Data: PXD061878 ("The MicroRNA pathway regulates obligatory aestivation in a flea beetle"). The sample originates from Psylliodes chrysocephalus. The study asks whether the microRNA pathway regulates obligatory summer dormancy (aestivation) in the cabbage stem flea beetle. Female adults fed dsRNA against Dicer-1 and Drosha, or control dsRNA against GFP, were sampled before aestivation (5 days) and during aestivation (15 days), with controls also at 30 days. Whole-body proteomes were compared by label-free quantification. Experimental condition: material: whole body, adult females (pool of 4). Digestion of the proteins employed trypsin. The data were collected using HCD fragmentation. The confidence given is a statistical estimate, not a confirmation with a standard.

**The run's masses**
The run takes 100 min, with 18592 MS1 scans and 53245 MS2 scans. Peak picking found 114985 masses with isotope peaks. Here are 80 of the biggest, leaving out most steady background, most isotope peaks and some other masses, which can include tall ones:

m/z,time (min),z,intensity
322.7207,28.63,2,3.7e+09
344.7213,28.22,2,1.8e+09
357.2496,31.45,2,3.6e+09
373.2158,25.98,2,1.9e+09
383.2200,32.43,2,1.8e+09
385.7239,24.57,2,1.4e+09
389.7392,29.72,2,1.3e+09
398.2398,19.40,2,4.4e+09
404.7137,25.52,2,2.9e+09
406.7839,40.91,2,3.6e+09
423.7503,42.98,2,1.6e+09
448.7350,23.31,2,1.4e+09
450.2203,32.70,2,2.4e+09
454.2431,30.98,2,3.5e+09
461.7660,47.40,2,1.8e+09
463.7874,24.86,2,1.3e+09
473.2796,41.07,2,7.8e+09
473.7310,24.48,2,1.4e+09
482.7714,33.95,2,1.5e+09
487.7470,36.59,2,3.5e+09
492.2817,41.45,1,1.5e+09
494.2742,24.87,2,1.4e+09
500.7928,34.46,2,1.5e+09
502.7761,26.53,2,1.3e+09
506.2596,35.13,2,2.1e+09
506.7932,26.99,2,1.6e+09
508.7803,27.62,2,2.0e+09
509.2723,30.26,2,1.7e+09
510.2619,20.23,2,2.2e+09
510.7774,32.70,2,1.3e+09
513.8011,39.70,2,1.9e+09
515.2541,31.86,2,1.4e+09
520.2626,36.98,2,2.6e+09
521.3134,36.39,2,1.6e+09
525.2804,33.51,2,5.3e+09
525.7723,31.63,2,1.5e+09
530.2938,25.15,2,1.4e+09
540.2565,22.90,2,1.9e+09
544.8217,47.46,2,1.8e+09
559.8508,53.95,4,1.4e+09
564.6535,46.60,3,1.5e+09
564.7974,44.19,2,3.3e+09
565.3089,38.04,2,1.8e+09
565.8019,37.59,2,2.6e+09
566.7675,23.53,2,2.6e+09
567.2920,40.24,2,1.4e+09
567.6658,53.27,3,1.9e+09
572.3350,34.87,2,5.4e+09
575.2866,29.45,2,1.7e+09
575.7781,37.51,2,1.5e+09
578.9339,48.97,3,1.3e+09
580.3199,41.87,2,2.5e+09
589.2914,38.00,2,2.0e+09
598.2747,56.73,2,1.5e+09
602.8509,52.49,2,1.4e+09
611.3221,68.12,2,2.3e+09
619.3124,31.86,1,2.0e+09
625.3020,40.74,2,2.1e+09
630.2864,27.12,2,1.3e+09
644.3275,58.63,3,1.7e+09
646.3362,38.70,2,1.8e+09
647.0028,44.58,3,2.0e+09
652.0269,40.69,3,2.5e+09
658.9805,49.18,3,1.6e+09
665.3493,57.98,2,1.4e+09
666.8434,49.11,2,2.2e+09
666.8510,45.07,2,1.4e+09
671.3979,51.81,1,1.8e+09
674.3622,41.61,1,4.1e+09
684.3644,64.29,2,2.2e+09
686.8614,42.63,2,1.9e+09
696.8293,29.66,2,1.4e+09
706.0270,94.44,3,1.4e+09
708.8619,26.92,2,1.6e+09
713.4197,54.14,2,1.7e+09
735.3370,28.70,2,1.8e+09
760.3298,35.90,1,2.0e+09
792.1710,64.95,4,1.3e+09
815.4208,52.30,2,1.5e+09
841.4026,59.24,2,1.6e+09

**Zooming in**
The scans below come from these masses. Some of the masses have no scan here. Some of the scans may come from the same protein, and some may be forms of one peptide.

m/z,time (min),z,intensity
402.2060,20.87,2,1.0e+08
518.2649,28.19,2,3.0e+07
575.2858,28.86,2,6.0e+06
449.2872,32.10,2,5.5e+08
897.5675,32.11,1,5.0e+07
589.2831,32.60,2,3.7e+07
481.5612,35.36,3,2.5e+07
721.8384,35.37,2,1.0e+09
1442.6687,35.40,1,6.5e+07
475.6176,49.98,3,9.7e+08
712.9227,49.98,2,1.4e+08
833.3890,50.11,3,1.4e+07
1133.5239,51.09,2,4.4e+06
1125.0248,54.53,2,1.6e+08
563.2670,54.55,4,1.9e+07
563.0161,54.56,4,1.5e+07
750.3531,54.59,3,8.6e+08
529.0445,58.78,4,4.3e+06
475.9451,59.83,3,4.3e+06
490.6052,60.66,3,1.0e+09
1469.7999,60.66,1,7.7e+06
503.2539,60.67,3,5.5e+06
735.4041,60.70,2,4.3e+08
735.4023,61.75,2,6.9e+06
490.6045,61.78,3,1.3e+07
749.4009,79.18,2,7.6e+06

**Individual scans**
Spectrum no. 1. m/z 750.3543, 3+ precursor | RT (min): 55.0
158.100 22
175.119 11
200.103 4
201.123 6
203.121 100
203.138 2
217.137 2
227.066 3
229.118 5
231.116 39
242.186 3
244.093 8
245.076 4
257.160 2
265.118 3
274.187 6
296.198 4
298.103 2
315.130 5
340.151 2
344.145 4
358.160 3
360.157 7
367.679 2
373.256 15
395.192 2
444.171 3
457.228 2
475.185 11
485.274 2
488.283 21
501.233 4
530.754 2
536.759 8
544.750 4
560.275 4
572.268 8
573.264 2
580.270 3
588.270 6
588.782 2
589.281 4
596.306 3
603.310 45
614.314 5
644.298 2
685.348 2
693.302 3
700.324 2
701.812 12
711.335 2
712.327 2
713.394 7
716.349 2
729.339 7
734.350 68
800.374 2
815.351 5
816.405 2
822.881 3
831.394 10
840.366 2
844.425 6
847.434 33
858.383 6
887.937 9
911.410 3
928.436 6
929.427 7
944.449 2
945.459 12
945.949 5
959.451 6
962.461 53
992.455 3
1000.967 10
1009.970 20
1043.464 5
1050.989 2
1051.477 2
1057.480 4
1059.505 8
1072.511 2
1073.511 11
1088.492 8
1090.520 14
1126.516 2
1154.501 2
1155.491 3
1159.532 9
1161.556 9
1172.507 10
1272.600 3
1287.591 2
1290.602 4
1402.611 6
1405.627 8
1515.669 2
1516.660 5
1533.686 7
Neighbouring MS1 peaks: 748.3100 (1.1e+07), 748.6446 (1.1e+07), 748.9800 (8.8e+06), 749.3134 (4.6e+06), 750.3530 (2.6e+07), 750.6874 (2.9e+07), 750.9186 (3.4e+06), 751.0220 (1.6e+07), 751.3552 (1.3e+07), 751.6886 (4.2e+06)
Sequence: MVEDLKQDEAQDLMDDVVR
Estimated confidence: 99%
From: Uncharacterized protein (PSYICH_LOCUS1702, A0A9P0CBI3)
Peaks accounted for: 203.121 a2 | 734.350 y6 | 962.461 y8 | 603.310 y5 | 231.116 b2 | 847.434 y7 | 488.283 y4 | 1009.970 y17++ | 373.256 y3 | 1090.520 y9 | 701.812 b12++ | 175.119 y1 | 475.185 b4 | 1000.967 y17-H2O++ | 831.394 y14++ | 887.937 y15++ | 1161.556 y10 | 1159.532 b10 | 244.093 internal QD | 1088.492 b9 | 536.759 y9-H2O++ | 1059.505 y18++ | 1405.627 y12 | 360.157 b3 | 1533.686 y13 | 1402.611 b12 | 201.123 internal VE-CO | 588.270 b5 | 844.425 b7 | 274.187 y2 | 959.451 b8 | 315.130 internal AQD | 229.118 internal VE | 1516.660 y13-NH3 | 245.076 internal ED | 344.145 internal VED | 200.103 internal AQ | 1290.602 y11 | 544.750 b9++ | 501.233 internal KQDE | 560.275 a5 | 444.171 internal QDEA | 242.186 internal LK | 227.066 internal ED-H2O | 1272.600 y11-H2O | 358.160 internal EDL | 822.881 y14-NH3++ | 693.302 b12-NH3++ | 580.270 b10++ | 1072.511 y9-H2O | 485.274 internal DLKQ | 367.679 y6++ | 257.160 y2-NH3 | 644.298 b11++ | 340.151 internal EDL-H2O | 457.228 internal VEDL | 944.449 y8-H2O | 1050.989 y18-NH3++ | 1287.591 b11

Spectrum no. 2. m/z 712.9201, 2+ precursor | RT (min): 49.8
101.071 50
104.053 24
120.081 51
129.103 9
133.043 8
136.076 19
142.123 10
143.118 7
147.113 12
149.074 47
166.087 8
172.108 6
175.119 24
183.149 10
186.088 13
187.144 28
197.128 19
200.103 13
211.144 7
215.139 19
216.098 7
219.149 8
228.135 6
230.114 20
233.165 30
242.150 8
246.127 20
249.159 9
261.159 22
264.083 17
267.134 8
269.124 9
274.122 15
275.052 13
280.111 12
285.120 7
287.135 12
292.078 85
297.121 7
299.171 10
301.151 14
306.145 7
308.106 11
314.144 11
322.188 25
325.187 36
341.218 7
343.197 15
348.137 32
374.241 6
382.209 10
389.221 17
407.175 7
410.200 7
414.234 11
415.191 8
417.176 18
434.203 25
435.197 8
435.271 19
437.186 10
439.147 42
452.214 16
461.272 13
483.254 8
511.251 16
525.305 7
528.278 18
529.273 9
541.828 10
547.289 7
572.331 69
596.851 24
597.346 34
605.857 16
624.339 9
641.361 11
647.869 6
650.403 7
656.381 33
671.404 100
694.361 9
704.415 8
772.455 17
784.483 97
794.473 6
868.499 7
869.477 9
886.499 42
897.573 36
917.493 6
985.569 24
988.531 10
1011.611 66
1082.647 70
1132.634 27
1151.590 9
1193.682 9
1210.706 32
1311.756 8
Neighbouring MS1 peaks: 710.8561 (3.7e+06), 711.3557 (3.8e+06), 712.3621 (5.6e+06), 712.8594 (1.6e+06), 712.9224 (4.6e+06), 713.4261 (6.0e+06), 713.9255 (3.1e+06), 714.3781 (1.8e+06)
Sequence: ITQANILVHIFR
Estimated confidence: 99%
From: Uncharacterized protein (PSYICH_LOCUS1702, A0A9P0CBI3)
Peaks accounted for: 671.404 y5 | 784.483 y6 | 1082.647 y9 | 572.331 y4 | 1011.611 y8 | 120.081 imm. F | 101.071 imm. Q | 897.573 y7 | 325.187 b3-H2O | 597.346 y10-NH3++ | 656.381 y11++ | 1210.706 y10 | 233.165 internal IF-CO | 187.144 a2 | 322.188 y2 | 175.119 y1 | 261.159 internal IF | 230.114 internal TQ | 435.271 y3 | 215.139 b2 | 197.128 b2-H2O | 528.278 b5 | 605.857 y10++ | 511.251 b5-NH3 | 343.197 b3 | 301.151 internal TQA | 186.088 internal AN | 200.103 internal QA | 414.234 b4 | 641.361 b6 | 314.144 internal QAN | 541.828 y9++ | 299.171 internal ANI | 624.339 b6-NH3 | 1193.682 y10-NH3 | 704.415 p-NH3++ | 415.191 internal TQAN | 1311.756 y11 | 341.218 internal NIL | 172.108 internal QA-CO | 647.869 y11-NH3++ | 228.135 internal NI

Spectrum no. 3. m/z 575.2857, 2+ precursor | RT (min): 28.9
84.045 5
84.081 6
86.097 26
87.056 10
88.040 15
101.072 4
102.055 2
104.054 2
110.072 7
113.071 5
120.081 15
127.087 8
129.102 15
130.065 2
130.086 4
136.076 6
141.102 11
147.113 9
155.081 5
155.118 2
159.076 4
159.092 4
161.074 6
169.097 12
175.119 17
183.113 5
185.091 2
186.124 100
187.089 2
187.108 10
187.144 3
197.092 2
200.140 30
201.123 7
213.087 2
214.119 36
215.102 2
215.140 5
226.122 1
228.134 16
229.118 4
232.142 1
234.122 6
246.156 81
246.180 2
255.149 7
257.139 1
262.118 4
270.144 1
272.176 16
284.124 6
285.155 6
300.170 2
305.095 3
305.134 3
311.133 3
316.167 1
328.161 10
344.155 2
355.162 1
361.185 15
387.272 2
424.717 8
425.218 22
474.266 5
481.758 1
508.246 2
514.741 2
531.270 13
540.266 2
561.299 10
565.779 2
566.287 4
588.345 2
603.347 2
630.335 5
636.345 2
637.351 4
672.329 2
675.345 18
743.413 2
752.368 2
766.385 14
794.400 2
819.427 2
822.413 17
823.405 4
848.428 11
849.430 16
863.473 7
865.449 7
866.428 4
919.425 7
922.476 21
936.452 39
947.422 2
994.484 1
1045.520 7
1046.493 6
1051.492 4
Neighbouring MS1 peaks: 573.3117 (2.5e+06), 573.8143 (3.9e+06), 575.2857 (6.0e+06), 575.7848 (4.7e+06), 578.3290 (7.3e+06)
Sequence: NVNFNSLDAR
Estimated confidence: 99%
From: Uncharacterized protein (PSYICH_LOCUS1702, A0A9P0CBI3)
Peaks accounted for: 186.124 a2 | 246.156 y2 | 936.452 y8 | 214.119 b2 | 86.097 imm. L/I | 675.345 y6 | 175.119 y1 | 822.413 y7 | 361.185 y3 | 88.040 imm. D | 120.081 imm. F | 561.299 y5 | 87.056 a1 | 328.161 b3 | 201.123 internal SL | 919.425 y8-NH3 | 234.122 internal NF-CO | 474.266 y4 | 183.113 internal SL-H2O | 262.118 internal NF | 229.118 internal LD | 311.133 b3-NH3 | 197.092 b2-NH3 | 344.155 y3-NH3 | 300.170 a3
Further peaks fit a co-eluting peptide: NLGVSNYNIR, 2+, precursor 575.31. Ions: 228.134 b2 | 285.155 b3 | 766.385 y6 | 865.449 y7 | 922.476 y8

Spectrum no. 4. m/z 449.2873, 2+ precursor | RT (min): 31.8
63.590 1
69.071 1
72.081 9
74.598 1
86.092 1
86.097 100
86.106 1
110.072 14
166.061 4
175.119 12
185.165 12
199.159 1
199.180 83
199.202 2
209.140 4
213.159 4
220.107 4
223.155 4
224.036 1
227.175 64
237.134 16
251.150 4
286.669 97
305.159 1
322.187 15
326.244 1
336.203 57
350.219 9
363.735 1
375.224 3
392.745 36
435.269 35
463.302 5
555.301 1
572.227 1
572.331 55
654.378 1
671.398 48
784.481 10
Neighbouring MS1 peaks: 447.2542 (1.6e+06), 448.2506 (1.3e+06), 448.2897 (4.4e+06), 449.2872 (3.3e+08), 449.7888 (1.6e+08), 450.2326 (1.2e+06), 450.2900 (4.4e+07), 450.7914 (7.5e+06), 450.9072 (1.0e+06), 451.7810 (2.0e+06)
Against scan 2, the neutral mass is about 527.27 Da lighter. Shared peaks include scan 2's y1, y2, y3, y4, y5 and y6. Moved by the same mass, divided by the ion's charge: scan 2's y11++ to 392.745 (y6++ here).
Sequence: ILVHIFR
Estimated confidence: 99%
From: Uncharacterized protein (PSYICH_LOCUS1702, A0A9P0CBI3)
Peaks accounted for: 86.097 imm. L/I | 286.669 y4++ | 199.180 a2 | 227.175 b2 | 336.203 y5++ | 572.331 y4 | 671.398 y5 | 392.745 y6++ | 435.269 y3 | 237.134 internal VH | 322.187 y2 | 110.072 imm. H | 175.119 y1 | 185.165 internal LV-CO | 784.481 y6 | 72.081 imm. V | 350.219 internal LVH | 463.302 b4 | 251.150 internal HI | 209.140 internal VH-CO | 223.155 internal HI-CO | 213.159 internal LV | 326.244 b3 | 555.301 y4-NH3 | 654.378 y5-NH3 | 305.159 y2-NH3

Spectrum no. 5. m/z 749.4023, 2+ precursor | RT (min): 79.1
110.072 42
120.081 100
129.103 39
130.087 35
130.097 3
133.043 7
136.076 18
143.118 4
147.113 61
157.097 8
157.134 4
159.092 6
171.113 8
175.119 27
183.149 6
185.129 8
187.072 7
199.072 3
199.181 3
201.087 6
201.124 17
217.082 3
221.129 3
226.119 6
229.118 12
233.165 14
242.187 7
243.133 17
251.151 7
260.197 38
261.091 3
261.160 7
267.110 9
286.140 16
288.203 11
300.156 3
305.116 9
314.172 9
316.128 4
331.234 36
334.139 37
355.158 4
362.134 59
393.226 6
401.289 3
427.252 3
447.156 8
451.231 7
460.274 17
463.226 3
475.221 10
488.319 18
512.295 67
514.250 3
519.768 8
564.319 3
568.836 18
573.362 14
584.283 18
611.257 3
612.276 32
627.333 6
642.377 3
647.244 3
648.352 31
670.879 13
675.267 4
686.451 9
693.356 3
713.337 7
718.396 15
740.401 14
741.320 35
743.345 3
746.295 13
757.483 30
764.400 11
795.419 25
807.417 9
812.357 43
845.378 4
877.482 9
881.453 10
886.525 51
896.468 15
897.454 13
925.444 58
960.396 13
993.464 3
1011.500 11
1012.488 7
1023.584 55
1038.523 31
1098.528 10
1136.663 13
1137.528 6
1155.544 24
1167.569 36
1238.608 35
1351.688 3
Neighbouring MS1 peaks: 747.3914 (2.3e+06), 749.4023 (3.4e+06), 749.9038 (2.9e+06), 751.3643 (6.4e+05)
Sequence: (fo)-EGFLHEAILEALK
Estimated confidence: 90%
From: Uncharacterized protein (PSYICH_LOCUS1702, A0A9P0CBI3)
Peaks accounted for: 120.081 imm. F | 512.295 y9++ | 147.113 y1 | 362.134 b3 | 925.444 b8 | 1023.584 y9 | 886.525 y8 | 812.357 b7 | 110.072 imm. H | 129.103 y1-H2O | 260.197 y2 | 334.139 a3 | 331.234 y3 | 1167.569 b10 | 130.087 y1-NH3 | 741.320 b6 | 1238.608 b11 | 612.276 b5 | 1038.523 b9 | 757.483 y7 | 584.283 b10++ | 568.836 y10++ | 243.133 internal LE | 460.274 y4 | 740.401 p-H2O++ | 573.362 y5 | 233.165 internal FL-CO | 670.879 y12++ | 1136.663 y10 | 475.221 b4 | 314.172 internal EAI | 686.451 y6 | 267.110 internal HE | 185.129 internal AI | 519.768 b9++ | 451.231 internal LHEA | 242.187 y2-H2O | 251.151 internal LH | 261.160 internal FL | 187.072 a2 | 201.087 internal EA | 157.134 internal AI-CO | 642.377 y11++ | 1351.688 b12 | 463.226 b8++ | 427.252 internal EAIL

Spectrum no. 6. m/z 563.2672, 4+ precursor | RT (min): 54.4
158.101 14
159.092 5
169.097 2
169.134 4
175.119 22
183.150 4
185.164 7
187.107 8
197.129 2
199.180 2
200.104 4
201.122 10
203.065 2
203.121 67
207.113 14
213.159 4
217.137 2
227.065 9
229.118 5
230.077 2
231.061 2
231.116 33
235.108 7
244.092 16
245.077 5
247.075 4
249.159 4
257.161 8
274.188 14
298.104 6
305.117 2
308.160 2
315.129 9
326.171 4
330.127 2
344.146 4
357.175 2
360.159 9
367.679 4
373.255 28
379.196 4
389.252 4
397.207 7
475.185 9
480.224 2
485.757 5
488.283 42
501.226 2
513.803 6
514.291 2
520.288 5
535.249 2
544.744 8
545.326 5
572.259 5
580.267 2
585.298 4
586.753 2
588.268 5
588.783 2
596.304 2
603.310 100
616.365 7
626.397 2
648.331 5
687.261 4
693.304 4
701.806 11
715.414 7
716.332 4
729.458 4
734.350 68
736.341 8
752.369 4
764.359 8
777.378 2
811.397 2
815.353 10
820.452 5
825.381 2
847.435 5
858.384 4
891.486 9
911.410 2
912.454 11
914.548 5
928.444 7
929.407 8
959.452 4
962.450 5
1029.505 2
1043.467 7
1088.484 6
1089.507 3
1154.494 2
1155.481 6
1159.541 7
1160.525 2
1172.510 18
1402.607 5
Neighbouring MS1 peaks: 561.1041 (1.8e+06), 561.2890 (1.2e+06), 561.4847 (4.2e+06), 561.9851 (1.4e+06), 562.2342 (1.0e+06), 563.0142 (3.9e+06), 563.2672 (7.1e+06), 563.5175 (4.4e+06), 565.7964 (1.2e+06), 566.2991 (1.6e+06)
Sequence: MVEDLKQDEAQDLMDDVVR via the M+1 peak
Estimated confidence: 99%
From: Uncharacterized protein (PSYICH_LOCUS1702, A0A9P0CBI3)
Peaks accounted for: 603.310 y5 | 734.350 y6 | 203.121 a2 | 488.283 y4 | 231.116 b2 | 373.255 y3 | 175.119 y1 | 244.092 internal QD | 274.188 y2 | 701.806 b12++ | 815.353 b14-NH3++ | 201.122 internal VE-CO | 315.129 internal AQD | 360.159 b3 | 475.185 b4 | 227.065 internal ED-H2O | 544.744 b9++ | 257.161 y2-NH3 | 1159.541 b10 | 1088.484 b9 | 588.268 b5 | 847.435 y7 | 229.118 internal VE | 1402.607 b12 | 245.077 internal ED | 344.146 internal VED | 367.679 y6++ | 585.298 y5-H2O | 693.304 b12-NH3++ | 959.452 b8 | 200.104 internal AQ | 247.075 internal MD | 716.332 y6-H2O | 330.127 internal DDV | 580.267 b10++ | 480.224 b8++ | 501.226 internal KQDE | 203.065 internal DD-CO | 231.061 internal DD | 357.175 internal QDL

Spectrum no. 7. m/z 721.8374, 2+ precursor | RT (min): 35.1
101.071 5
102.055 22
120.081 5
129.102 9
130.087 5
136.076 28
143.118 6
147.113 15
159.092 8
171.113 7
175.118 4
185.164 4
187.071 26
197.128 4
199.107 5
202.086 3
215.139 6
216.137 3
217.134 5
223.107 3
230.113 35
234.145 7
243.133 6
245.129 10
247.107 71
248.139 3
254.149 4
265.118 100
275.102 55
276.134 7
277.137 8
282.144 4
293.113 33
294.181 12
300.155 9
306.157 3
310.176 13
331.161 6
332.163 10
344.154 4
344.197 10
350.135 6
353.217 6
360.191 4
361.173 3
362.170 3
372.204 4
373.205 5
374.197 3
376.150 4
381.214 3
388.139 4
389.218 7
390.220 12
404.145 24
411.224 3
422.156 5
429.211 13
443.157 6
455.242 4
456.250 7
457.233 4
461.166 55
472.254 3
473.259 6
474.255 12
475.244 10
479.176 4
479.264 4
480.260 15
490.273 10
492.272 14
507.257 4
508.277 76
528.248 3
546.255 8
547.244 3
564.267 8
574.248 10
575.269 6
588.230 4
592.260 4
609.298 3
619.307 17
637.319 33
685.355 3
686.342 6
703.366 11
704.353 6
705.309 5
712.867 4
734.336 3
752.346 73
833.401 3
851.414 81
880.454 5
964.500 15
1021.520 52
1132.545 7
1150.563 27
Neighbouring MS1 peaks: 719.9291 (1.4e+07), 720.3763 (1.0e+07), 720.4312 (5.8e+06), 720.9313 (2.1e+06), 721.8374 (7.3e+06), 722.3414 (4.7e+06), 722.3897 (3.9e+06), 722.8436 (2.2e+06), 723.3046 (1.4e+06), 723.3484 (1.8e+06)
Sequence: EYEGLVDEPTYK
Estimated confidence: 99%
From: Uncharacterized protein (PSYICH_LOCUS1702, A0A9P0CBI3)
Peaks accounted for: 265.118 a2 | 851.414 y7 | 508.277 y4 | 752.346 y6 | 275.102 b2-H2O | 461.166 b4-H2O | 1021.520 y9 | 637.319 y5 | 293.113 b2 | 136.076 imm. Y | 1150.563 y10 | 187.071 internal EG | 404.145 b3-H2O | 102.055 a1 | 619.307 y5-H2O | 964.500 y8 | 147.113 y1 | 310.176 y2 | 574.248 b5-H2O | 300.155 internal EGL | 129.102 y1-H2O | 564.267 a5 | 1132.545 y10-H2O | 171.113 internal GL | 143.118 internal GL-CO | 350.135 internal YEG | 130.087 y1-NH3 | 199.107 internal PT | 422.156 b3 | 479.176 b4 | 282.144 internal EGL-H2O | 592.260 b5 | 833.401 y7-H2O | 734.336 y6-H2O | 362.170 internal PTY | 411.224 y3

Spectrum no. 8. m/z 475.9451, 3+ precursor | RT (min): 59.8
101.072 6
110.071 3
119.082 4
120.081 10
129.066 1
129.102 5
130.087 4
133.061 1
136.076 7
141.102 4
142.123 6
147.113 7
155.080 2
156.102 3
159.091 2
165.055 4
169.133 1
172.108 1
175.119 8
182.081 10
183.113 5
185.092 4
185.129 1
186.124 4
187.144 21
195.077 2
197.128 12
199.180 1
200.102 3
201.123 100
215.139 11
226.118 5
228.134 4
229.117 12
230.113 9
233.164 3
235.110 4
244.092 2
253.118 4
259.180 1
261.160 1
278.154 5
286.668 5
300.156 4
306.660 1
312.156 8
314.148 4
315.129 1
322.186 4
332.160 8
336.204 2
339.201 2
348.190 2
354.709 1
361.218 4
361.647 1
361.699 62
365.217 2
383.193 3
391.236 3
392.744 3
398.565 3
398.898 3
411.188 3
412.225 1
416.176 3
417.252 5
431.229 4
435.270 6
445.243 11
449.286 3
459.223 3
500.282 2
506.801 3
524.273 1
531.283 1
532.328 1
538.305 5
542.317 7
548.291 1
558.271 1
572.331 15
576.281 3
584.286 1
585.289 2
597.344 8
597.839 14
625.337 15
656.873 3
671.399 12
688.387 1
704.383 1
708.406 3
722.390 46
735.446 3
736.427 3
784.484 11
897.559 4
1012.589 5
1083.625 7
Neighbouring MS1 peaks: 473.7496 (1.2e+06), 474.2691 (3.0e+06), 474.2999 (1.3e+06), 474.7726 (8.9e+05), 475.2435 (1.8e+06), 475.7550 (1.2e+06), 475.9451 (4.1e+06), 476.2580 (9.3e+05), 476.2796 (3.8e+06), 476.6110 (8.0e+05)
Against scan 2, the neutral mass is about 0.99 Da heavier. Recurring here: that scan's b2, y1, y2, y3, y4, y5, y6 and y7. Moved by the same mass, divided by the ion's charge: that scan's y8 to 1012.589, y9 to 1083.625, y9++ to 542.317, y11++ to 656.873.
Sequence: ITQAN(deam)ILVHIFR
Estimated confidence: 99%
From: Uncharacterized protein (PSYICH_LOCUS1702, A0A9P0CBI3)
Peaks accounted for: 187.144 a2 | 572.331 y4 | 597.839 y10-NH3++ | 671.399 y5 | 197.128 b2-H2O | 215.139 b2 | 784.484 y6 | 120.081 imm. F | 175.119 y1 | 1083.625 y9 | 542.317 y9++ | 435.270 y3 | 101.072 imm. Q | 1012.589 y8 | 278.154 y4-NH3++ | 286.668 y4++ | 897.559 y7 | 322.186 y2 | 300.156 internal AN(deam)I | 392.744 y6++ | 110.071 imm. H | 449.286 y7++ | 416.176 internal TQAN(deam) | 506.801 y8++ | 656.873 y11++ | 336.204 y5++ | 315.129 internal QAN(deam)

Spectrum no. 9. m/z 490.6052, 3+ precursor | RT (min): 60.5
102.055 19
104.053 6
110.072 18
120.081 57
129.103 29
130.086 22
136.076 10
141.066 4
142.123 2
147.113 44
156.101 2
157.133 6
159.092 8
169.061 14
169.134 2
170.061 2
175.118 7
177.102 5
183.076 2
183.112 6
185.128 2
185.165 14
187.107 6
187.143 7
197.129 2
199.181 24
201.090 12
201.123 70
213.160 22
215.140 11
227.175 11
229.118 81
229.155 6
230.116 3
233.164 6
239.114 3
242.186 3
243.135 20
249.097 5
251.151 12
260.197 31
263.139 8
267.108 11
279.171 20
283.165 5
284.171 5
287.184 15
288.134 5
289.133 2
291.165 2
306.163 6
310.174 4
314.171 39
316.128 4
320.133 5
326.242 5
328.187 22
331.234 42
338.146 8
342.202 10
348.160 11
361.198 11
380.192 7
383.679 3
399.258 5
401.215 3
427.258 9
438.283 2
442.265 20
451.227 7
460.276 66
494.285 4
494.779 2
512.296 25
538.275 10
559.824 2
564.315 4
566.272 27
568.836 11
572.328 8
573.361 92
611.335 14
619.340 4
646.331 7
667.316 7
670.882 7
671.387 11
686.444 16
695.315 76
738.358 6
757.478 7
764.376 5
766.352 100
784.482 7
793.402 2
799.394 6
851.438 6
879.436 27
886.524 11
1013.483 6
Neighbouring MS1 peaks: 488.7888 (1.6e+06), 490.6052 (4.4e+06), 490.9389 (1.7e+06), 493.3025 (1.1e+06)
Compared with scan 5, this peptide measures about 28.00 Da lighter. Recurring here: scan 5's y4, y5, y6, y7, y8, y9++, y10++ and y12++.
Sequence: EGFLHEAILEALK
Estimated confidence: 99%
From: Uncharacterized protein (PSYICH_LOCUS1702, A0A9P0CBI3)
Peaks accounted for: 766.352 b7-H2O | 573.361 y5 | 695.315 b6-H2O | 460.276 y4 | 120.081 imm. F | 147.113 y1 | 331.234 y3 | 314.171 internal EAI | 260.197 y2 | 129.103 y1-H2O | 879.436 b8-H2O | 566.272 b5-H2O | 512.296 y9++ | 199.181 internal IL-CO | 130.086 y1-NH3 | 442.265 y4-H2O | 243.135 internal LE | 102.055 a1 | 110.072 imm. H | 686.444 y6 | 287.184 y5++ | 169.061 b2-H2O | 251.151 internal LH | 568.836 y10++ | 267.108 internal HE | 227.175 internal IL | 671.387 y12++ M+1 | 348.160 b6-H2O++ | 886.524 y8 | 215.140 internal LE-CO | 427.258 internal EAIL | 338.146 internal HEA | 670.882 y12++ | 757.478 y7 | 380.192 internal LHE | 451.227 internal LHEA | 157.133 internal AI-CO | 320.133 internal HEA-H2O | 249.097 internal HE-H2O | 316.128 b3-H2O | 239.114 internal HE-CO | 242.186 y2-H2O | 383.679 b7-H2O++ | 185.128 internal AI

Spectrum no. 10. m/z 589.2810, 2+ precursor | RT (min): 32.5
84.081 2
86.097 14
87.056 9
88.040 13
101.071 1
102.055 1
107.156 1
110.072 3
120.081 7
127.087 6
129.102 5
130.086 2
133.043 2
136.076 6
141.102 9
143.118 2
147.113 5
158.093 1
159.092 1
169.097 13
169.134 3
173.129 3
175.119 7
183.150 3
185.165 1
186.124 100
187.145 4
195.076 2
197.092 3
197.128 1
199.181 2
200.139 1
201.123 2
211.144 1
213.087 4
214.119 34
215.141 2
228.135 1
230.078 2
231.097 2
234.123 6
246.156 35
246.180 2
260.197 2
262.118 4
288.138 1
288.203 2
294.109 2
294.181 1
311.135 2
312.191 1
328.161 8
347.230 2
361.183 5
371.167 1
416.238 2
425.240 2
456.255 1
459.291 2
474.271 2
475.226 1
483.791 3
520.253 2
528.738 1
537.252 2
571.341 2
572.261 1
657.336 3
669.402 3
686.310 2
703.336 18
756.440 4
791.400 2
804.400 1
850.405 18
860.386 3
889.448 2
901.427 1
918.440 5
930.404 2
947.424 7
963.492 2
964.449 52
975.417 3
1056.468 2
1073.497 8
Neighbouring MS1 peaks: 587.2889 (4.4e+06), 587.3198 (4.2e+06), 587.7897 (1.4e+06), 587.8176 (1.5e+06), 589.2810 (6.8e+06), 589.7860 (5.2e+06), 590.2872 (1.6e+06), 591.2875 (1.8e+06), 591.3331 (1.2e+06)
Relative to scan 3, the neutral mass is about 27.99 Da heavier. The peaks in common include that scan's b2, b3, y1, y2, y3 and y4. Shifted by that mass: scan 3's y6 to 703.336, y7 to 850.405, y8 to 964.449.
Sequence: NVNFNS(fo)LDAR
Estimated confidence: 90%
From: Uncharacterized protein (PSYICH_LOCUS1702, A0A9P0CBI3)
Peaks accounted for: 186.124 a2 | 964.449 y8 | 246.156 y2 | 214.119 b2 | 850.405 y7 | 703.336 y6 | 86.097 imm. L/I | 88.040 imm. D | 87.056 a1 | 328.161 b3 | 175.119 y1 | 947.424 y8-NH3 | 120.081 imm. F | 234.123 internal NF-CO | 361.183 y3 | 262.118 internal NF | 197.092 b2-NH3 | 311.135 b3-NH3 | 230.078 internal NS(fo) | 474.271 y4 | 686.310 y6-NH3 | 456.255 y4-H2O | 572.261 y5-NH3 | 158.093 y1-NH3 | 475.226 b4

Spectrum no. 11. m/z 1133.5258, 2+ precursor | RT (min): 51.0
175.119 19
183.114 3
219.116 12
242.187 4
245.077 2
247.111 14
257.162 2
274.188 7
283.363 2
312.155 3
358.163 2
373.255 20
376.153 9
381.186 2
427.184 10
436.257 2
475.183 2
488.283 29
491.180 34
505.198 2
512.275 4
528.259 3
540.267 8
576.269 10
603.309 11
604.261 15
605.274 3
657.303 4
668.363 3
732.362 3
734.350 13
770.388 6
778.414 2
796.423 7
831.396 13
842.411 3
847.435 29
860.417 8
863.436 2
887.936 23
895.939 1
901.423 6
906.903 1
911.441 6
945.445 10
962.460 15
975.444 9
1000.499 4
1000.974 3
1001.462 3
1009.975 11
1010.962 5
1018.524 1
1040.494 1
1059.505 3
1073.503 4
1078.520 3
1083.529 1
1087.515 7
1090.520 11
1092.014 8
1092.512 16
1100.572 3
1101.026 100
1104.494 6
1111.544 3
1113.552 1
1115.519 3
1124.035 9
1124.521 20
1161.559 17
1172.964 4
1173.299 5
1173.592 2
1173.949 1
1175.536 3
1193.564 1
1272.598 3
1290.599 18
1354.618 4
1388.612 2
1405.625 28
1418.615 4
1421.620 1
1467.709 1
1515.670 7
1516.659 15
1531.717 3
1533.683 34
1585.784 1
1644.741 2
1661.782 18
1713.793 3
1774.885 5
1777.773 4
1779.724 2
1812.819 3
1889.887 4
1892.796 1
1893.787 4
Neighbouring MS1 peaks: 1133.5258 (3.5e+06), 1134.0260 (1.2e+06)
Sequence: M(ox)VEDLKQDEAQDLMDDVVR via the M+1 peak
Estimated confidence: 99%
From: Uncharacterized protein (PSYICH_LOCUS1702, A0A9P0CBI3)
Peaks accounted for: 1101.026 p-CH4SO++ | 491.180 b4 | 1533.683 y13 | 488.283 y4 | 847.435 y7 | 1405.625 y12 | 887.936 y15++ | 373.255 y3 | 175.119 y1 | 1290.599 y11 | 1661.782 y14 | 1161.559 y10 | 1516.659 y13-NH3 | 962.460 y8 | 604.261 b5 | 247.111 b2 | 831.396 y14++ | 734.350 y6 | 219.116 a2 | 1090.520 y9 | 1009.975 y17++ | 603.309 y5 | 945.445 y16++ | 427.184 b4-CH4SO | 576.269 a5 | 376.153 b3 | 975.444 b8 | 860.417 b7 | 540.267 b5-CH4SO | 796.423 b7-CH4SO | 1515.670 y13-H2O | 274.188 y2 | 1104.494 b9 | 1418.615 b12 | 242.187 internal LK | 1354.618 b12-CH4SO | 1777.773 b15 | 1889.887 y16 | 1073.503 y9-NH3 | 1893.787 b16 M+1 | 1001.462 y17-NH3++ | 183.114 b2-CH4SO | 1000.974 y17-H2O++ | 842.411 b7-H2O | 1059.505 y18++ | 1175.536 b10 | 668.363 b6-CH4SO | 312.155 b3-CH4SO | 732.362 b6 | 1272.598 y11-H2O | 257.162 y2-NH3 | 475.183 internal DLMD | 358.163 internal EDL | 1388.612 y12-NH3 | 245.077 internal ED | 1892.796 b16 | 1040.494 b9-CH4SO

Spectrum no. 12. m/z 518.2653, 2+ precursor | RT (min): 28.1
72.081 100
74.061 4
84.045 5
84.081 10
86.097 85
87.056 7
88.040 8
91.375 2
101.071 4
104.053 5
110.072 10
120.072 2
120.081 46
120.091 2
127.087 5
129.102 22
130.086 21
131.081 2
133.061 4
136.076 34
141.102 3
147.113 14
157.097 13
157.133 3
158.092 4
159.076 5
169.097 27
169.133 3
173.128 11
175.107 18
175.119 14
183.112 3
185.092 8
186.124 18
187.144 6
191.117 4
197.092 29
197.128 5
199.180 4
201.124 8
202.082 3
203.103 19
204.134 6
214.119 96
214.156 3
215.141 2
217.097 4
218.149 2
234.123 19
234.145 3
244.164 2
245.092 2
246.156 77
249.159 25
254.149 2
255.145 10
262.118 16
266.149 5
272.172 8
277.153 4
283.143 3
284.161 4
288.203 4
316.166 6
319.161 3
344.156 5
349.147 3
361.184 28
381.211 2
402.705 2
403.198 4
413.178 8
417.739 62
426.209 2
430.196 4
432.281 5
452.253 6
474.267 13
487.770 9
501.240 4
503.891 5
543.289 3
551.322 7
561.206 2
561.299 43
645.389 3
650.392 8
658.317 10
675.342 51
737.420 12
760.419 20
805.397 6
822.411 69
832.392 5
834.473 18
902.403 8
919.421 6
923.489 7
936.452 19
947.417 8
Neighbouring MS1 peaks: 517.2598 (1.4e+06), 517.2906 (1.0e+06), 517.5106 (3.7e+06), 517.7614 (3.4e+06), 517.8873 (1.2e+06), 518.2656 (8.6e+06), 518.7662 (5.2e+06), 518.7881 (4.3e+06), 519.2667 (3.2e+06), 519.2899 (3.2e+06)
Compared with scan 3, this peptide measures about 114.04 Da lighter. Recurring here: that scan's y1, y2, y4, y5, y7 and y8. Shifted by that mass: that scan's b3 to 214.119 (b2 here).
Sequence: VNFNSLDAR
Estimated confidence: 99%
From: Uncharacterized protein (PSYICH_LOCUS1702, A0A9P0CBI3)
Peaks accounted for: 72.081 imm. V | 214.119 b2 | 86.097 imm. L/I | 246.156 y2 | 822.411 y7 | 675.342 b6 | 120.081 imm. F | 561.299 y5 | 197.092 b2-NH3 | 361.184 b3 | 234.123 internal NF-CO | 936.452 y8 | 186.124 a2 | 262.118 internal NF | 175.119 y1 | 474.267 y4 | 173.128 internal SL-CO | 658.317 b6-NH3 | 201.124 internal SL | 88.040 imm. D | 87.056 imm. N | 919.421 y8-NH3 | 403.198 y7-NH3++ | 430.196 internal NSLD | 158.092 y1-NH3 | 349.147 internal FNS | 543.289 y5-H2O | 183.112 internal SL-H2O | 202.082 internal NS | 402.705 y7-H2O++

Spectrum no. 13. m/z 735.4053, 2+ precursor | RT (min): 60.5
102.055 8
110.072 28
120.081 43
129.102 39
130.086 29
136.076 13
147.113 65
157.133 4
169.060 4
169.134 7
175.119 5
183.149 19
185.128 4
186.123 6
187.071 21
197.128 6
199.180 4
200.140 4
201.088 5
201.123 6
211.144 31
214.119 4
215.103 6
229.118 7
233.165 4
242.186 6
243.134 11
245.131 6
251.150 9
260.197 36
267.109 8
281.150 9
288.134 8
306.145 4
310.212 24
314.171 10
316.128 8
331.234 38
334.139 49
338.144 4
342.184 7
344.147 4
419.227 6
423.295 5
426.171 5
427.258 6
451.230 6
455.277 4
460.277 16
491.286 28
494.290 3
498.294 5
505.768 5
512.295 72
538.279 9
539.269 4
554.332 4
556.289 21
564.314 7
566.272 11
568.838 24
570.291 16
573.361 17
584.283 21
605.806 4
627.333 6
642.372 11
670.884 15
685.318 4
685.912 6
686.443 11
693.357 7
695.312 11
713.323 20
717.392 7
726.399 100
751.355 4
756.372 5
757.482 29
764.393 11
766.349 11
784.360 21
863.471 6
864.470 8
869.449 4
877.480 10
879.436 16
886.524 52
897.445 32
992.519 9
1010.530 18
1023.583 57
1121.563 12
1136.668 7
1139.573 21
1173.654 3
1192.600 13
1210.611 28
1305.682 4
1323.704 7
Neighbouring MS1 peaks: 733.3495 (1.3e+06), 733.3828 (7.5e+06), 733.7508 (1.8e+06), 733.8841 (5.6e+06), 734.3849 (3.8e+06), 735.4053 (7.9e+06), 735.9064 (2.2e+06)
The same neutral mass as scan 9, in a different charge state and at about the same time. Shared peaks include that scan's y4, y5, y6, y7, y8, y9++, y10++ and y12++.
Sequence: EGFLHEAILEALK
Estimated confidence: 99%
From: Uncharacterized protein (PSYICH_LOCUS1702, A0A9P0CBI3)
Peaks accounted for: 726.399 p-H2O++ | 512.295 y9++ | 147.113 y1 | 1023.583 y9 | 886.524 y8 | 334.139 b3 | 120.081 imm. F | 129.102 y1-H2O | 331.234 y3 | 260.197 y2 | 897.445 b8 | 130.086 y1-NH3 | 757.482 y7 | 110.072 imm. H | 1210.611 b11 | 568.838 y10++ | 584.283 b5 | 187.071 b2 | 1139.573 b10 | 784.360 b7 | 556.289 a5 | 713.323 b6 | 1010.530 b9 | 573.361 y5 | 879.436 b8-H2O | 460.277 y4 | 570.291 b10++ | 670.884 y12++ | 1192.600 b11-H2O | 1121.563 b10-H2O | 566.272 b5-H2O | 243.134 internal LE | 686.443 y6 | 695.312 b6-H2O | 766.349 b7-H2O | 642.372 y11++ | 314.171 internal EAI | 992.519 b9-H2O | 251.150 internal LH | 267.109 internal HE | 316.128 b3-H2O | 102.055 a1 | 1323.704 b12 | 1136.668 y10 | 242.186 y2-H2O | 427.258 internal EAIL | 451.230 internal LHEA | 505.768 b9++ | 201.088 internal EA | 756.372 a7 | 869.449 a8 | 157.133 internal AI-CO | 185.128 internal AI | 605.806 b11++ | 306.145 a3 | 169.060 b2-H2O | 1305.682 b12-H2O | 338.144 internal HEA

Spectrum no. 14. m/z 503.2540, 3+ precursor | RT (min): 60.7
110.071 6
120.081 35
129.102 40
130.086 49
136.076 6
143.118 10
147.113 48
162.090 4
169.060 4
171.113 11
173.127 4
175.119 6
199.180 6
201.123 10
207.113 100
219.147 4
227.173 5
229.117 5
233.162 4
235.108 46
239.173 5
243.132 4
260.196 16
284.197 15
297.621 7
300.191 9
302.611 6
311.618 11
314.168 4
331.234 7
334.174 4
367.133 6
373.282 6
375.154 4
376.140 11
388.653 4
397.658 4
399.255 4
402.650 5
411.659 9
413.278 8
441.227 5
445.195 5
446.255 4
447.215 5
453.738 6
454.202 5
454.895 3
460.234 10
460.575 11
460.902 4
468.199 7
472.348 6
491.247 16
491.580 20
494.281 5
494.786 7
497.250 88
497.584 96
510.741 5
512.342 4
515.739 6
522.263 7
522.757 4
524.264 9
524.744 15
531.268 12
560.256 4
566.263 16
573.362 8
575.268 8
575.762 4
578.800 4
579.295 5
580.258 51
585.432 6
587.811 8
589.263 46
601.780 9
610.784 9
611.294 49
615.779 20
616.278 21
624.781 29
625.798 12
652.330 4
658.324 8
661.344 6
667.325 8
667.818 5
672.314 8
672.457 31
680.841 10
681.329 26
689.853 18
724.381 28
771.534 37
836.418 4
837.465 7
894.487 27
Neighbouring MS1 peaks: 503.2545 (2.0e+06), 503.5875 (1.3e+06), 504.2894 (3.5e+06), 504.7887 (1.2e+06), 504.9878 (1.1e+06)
Compared with scan 13, the neutral mass is about 37.94 Da heavier. The peaks in common include that scan's y1, y2, y3 and y5. Shifted by that mass, divided by the ion's charge: scan 13's b9++ to 524.744, b10++ to 589.263, b11++ to 624.781, y9++ to 531.268, y10++ to 587.811.
Sequence: EGFLHEAILEALK, carrying a calcium ion in place of two protons (+37.947 Da) at an undetermined site
Estimated confidence: 90%
From: Uncharacterized protein (PSYICH_LOCUS1702, A0A9P0CBI3)
Peaks accounted for: 497.584 p-NH3+++ | 497.250 p-H2O+++ | 580.258 b10-H2O++ | 130.086 y1-NH3 | 147.113 y1 | 589.263 b10++ | 129.102 y1-H2O | 120.081 imm. F | 624.781 b11++ | 681.329 b12++ | 616.278 b11-H2O++ M+1 | 615.779 b11-H2O++ | 689.853 y12++ | 260.196 y2 | 524.744 b9++ | 531.268 y9++ | 376.140 b6++ | 411.659 b7++ | 573.362 y5 | 587.811 y10++ | 672.314 b12-H2O++ | 522.263 y9-H2O++ | 468.199 b8++ | 331.234 y3 | 110.071 imm. H | 367.133 b6-H2O++ | 453.738 y8-H2O++ | 515.739 b9-H2O++ | 661.344 y11++ | 579.295 y10-NH3++ | 402.650 b7-H2O++ | 578.800 y10-H2O++ | 314.168 internal LEA | 522.757 y9-NH3++ | 169.060 b2-H2O | 243.132 internal LE

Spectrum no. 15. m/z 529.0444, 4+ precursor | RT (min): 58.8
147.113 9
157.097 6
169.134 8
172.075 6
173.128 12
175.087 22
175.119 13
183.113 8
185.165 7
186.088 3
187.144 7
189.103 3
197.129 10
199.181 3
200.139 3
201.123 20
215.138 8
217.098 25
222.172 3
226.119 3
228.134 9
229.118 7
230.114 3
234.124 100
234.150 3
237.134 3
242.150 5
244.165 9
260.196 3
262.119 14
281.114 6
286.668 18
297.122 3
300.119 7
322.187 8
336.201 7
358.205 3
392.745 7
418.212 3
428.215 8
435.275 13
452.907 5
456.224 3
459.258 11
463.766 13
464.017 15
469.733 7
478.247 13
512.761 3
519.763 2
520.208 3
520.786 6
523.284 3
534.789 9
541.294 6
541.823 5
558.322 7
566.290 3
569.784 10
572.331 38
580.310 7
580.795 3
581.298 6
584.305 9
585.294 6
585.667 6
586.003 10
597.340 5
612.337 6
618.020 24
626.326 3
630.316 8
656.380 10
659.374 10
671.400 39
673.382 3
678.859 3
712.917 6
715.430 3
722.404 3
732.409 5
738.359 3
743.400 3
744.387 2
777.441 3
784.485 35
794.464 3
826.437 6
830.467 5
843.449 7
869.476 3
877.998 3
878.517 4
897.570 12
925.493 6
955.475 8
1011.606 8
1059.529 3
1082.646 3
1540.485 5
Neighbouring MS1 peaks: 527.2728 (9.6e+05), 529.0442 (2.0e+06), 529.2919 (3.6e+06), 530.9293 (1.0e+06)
Relative to scan 2, the neutral mass is about 688.32 Da heavier. The peaks in common include that scan's y4, y5, y6, y7, y8, y9, y9++ and y11++.
Sequence: NFPSDKITQANILVHIFR
Estimated confidence: 99%
From: Uncharacterized protein (PSYICH_LOCUS1702, A0A9P0CBI3)
Peaks accounted for: 234.124 a2 | 671.400 y5 | 572.331 y4 | 784.485 y6 | 618.020 y16+++ | 286.668 y4++ | 464.017 y16++++ M+1 | 262.119 b2 | 463.766 y16++++ | 435.275 y3 | 175.119 y1 | 897.570 y7 | 586.003 y15+++ M+1 | 656.380 y11++ | 197.129 internal IT-H2O | 228.134 internal NI | 322.187 y2 | 1011.606 y8 | 428.215 internal PSDK | 215.138 internal IT | 336.201 y5++ | 392.745 y6++ | 187.144 internal IT-CO | 300.119 internal PSD | 541.294 internal PSDKI | 585.667 y15+++ | 712.917 y12++ | 597.340 y10-NH3++ | 541.823 y9++ | 230.114 internal TQ | 1082.646 y9 | 869.476 y15-NH3++ | 200.139 internal NI-CO | 186.088 internal AN | 877.998 y15++ | 237.134 internal VH

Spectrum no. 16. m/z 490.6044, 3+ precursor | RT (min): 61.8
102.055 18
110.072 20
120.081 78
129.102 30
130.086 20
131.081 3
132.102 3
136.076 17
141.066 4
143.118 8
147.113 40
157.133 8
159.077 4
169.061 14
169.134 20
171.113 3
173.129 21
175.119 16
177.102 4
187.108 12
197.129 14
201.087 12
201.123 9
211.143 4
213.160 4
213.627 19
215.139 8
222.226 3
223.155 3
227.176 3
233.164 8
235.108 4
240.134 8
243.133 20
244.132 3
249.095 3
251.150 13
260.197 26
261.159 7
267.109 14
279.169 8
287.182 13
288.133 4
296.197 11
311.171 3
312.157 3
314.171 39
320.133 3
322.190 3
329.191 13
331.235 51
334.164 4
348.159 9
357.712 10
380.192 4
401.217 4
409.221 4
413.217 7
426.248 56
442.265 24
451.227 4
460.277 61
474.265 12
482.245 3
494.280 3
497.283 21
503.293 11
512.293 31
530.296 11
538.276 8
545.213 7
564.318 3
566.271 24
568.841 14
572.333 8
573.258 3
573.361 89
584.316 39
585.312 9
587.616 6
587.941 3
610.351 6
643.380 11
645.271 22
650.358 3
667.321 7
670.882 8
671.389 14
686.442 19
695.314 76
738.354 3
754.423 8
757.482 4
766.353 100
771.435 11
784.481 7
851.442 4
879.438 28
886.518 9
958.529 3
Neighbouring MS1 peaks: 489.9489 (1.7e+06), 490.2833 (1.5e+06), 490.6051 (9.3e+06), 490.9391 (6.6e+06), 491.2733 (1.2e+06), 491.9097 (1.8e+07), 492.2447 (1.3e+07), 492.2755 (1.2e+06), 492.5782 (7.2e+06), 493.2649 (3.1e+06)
The same precursor as scan 9. Recurring here: that scan's y5, y5++, y6, y7, y8, y9++, y10++ and y12++.
Sequence: EGFLHEAILEALK
Estimated confidence: 99%
From: Uncharacterized protein (PSYICH_LOCUS1702, A0A9P0CBI3)
Peaks accounted for: 766.353 b7-H2O | 573.361 y5 | 120.081 imm. F | 695.314 b6-H2O | 460.277 y4 | 331.235 y3 | 147.113 y1 | 314.171 internal EAI | 512.293 y9++ | 129.102 y1-H2O | 879.438 b8-H2O | 260.197 y2 | 566.271 b5-H2O | 442.265 y4-H2O | 130.086 y1-NH3 | 110.072 imm. H | 243.133 internal LE | 686.442 y6 | 102.055 a1 | 169.061 b2-H2O | 267.109 internal HE | 568.841 y10++ | 251.150 internal LH | 287.182 y5++ | 201.087 internal EA | 503.293 y9-H2O++ | 348.159 b6-H2O++ | 886.518 y8 | 233.164 internal FL-CO | 215.139 internal LE-CO | 670.882 y12++ | 261.159 internal FL | 159.077 a2 | 380.192 internal LHE | 757.482 y7 | 451.227 internal LHEA | 223.155 internal LH-CO | 227.176 internal IL

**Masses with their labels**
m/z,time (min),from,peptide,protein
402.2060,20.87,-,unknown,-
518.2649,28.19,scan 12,VNFNSLDAR,Uncharacterized protein (A0A9P0CBI3)
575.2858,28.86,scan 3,NVNFNSLDAR,Uncharacterized protein (A0A9P0CBI3)
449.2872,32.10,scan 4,ILVHIFR,Uncharacterized protein (A0A9P0CBI3)
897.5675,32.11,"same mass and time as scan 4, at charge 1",ILVHIFR,Uncharacterized protein (A0A9P0CBI3)
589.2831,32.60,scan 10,NVNFNS(fo)LDAR,Uncharacterized protein (A0A9P0CBI3)
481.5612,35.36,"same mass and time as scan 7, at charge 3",EYEGLVDEPTYK,Uncharacterized protein (A0A9P0CBI3)
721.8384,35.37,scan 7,EYEGLVDEPTYK,Uncharacterized protein (A0A9P0CBI3)
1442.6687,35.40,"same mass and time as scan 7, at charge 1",EYEGLVDEPTYK,Uncharacterized protein (A0A9P0CBI3)
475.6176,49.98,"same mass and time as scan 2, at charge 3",ITQANILVHIFR,Uncharacterized protein (A0A9P0CBI3)
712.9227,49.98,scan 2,ITQANILVHIFR,Uncharacterized protein (A0A9P0CBI3)
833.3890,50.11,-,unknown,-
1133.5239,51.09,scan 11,M(ox)VEDLKQDEAQDLMDDVVR via the M+1 peak,Uncharacterized protein (A0A9P0CBI3)
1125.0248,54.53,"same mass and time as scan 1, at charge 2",MVEDLKQDEAQDLMDDVVR,Uncharacterized protein (A0A9P0CBI3)
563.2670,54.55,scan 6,MVEDLKQDEAQDLMDDVVR via the M+1 peak,Uncharacterized protein (A0A9P0CBI3)
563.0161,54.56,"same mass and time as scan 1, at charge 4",MVEDLKQDEAQDLMDDVVR,Uncharacterized protein (A0A9P0CBI3)
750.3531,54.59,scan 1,MVEDLKQDEAQDLMDDVVR,Uncharacterized protein (A0A9P0CBI3)
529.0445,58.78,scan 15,NFPSDKITQANILVHIFR,Uncharacterized protein (A0A9P0CBI3)
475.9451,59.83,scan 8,ITQAN(deam)ILVHIFR,Uncharacterized protein (A0A9P0CBI3)
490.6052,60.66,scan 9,EGFLHEAILEALK,Uncharacterized protein (A0A9P0CBI3)
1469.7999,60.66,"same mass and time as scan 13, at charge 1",EGFLHEAILEALK,Uncharacterized protein (A0A9P0CBI3)
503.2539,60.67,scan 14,EGFLHEAILEALK with a calcium ion in place of two protons (+37.947 Da); the site is not settled,Uncharacterized protein (A0A9P0CBI3)
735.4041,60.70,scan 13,EGFLHEAILEALK,Uncharacterized protein (A0A9P0CBI3)
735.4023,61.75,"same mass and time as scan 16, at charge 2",EGFLHEAILEALK,Uncharacterized protein (A0A9P0CBI3)
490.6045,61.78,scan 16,EGFLHEAILEALK,Uncharacterized protein (A0A9P0CBI3)
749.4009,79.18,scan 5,(fo)-EGFLHEAILEALK,Uncharacterized protein (A0A9P0CBI3)

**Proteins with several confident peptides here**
- Scans 1, 2, 3, 4, 5, 6, 7, 8, 9, 10, 11, 12, 13, 14, 15 and 16: 8 peptides of Uncharacterized protein (PSYICH_LOCUS1702, A0A9P0CBI3). These scans cover residues 78-87, 91-120, 132-144 and 151-169 of its 375 residues.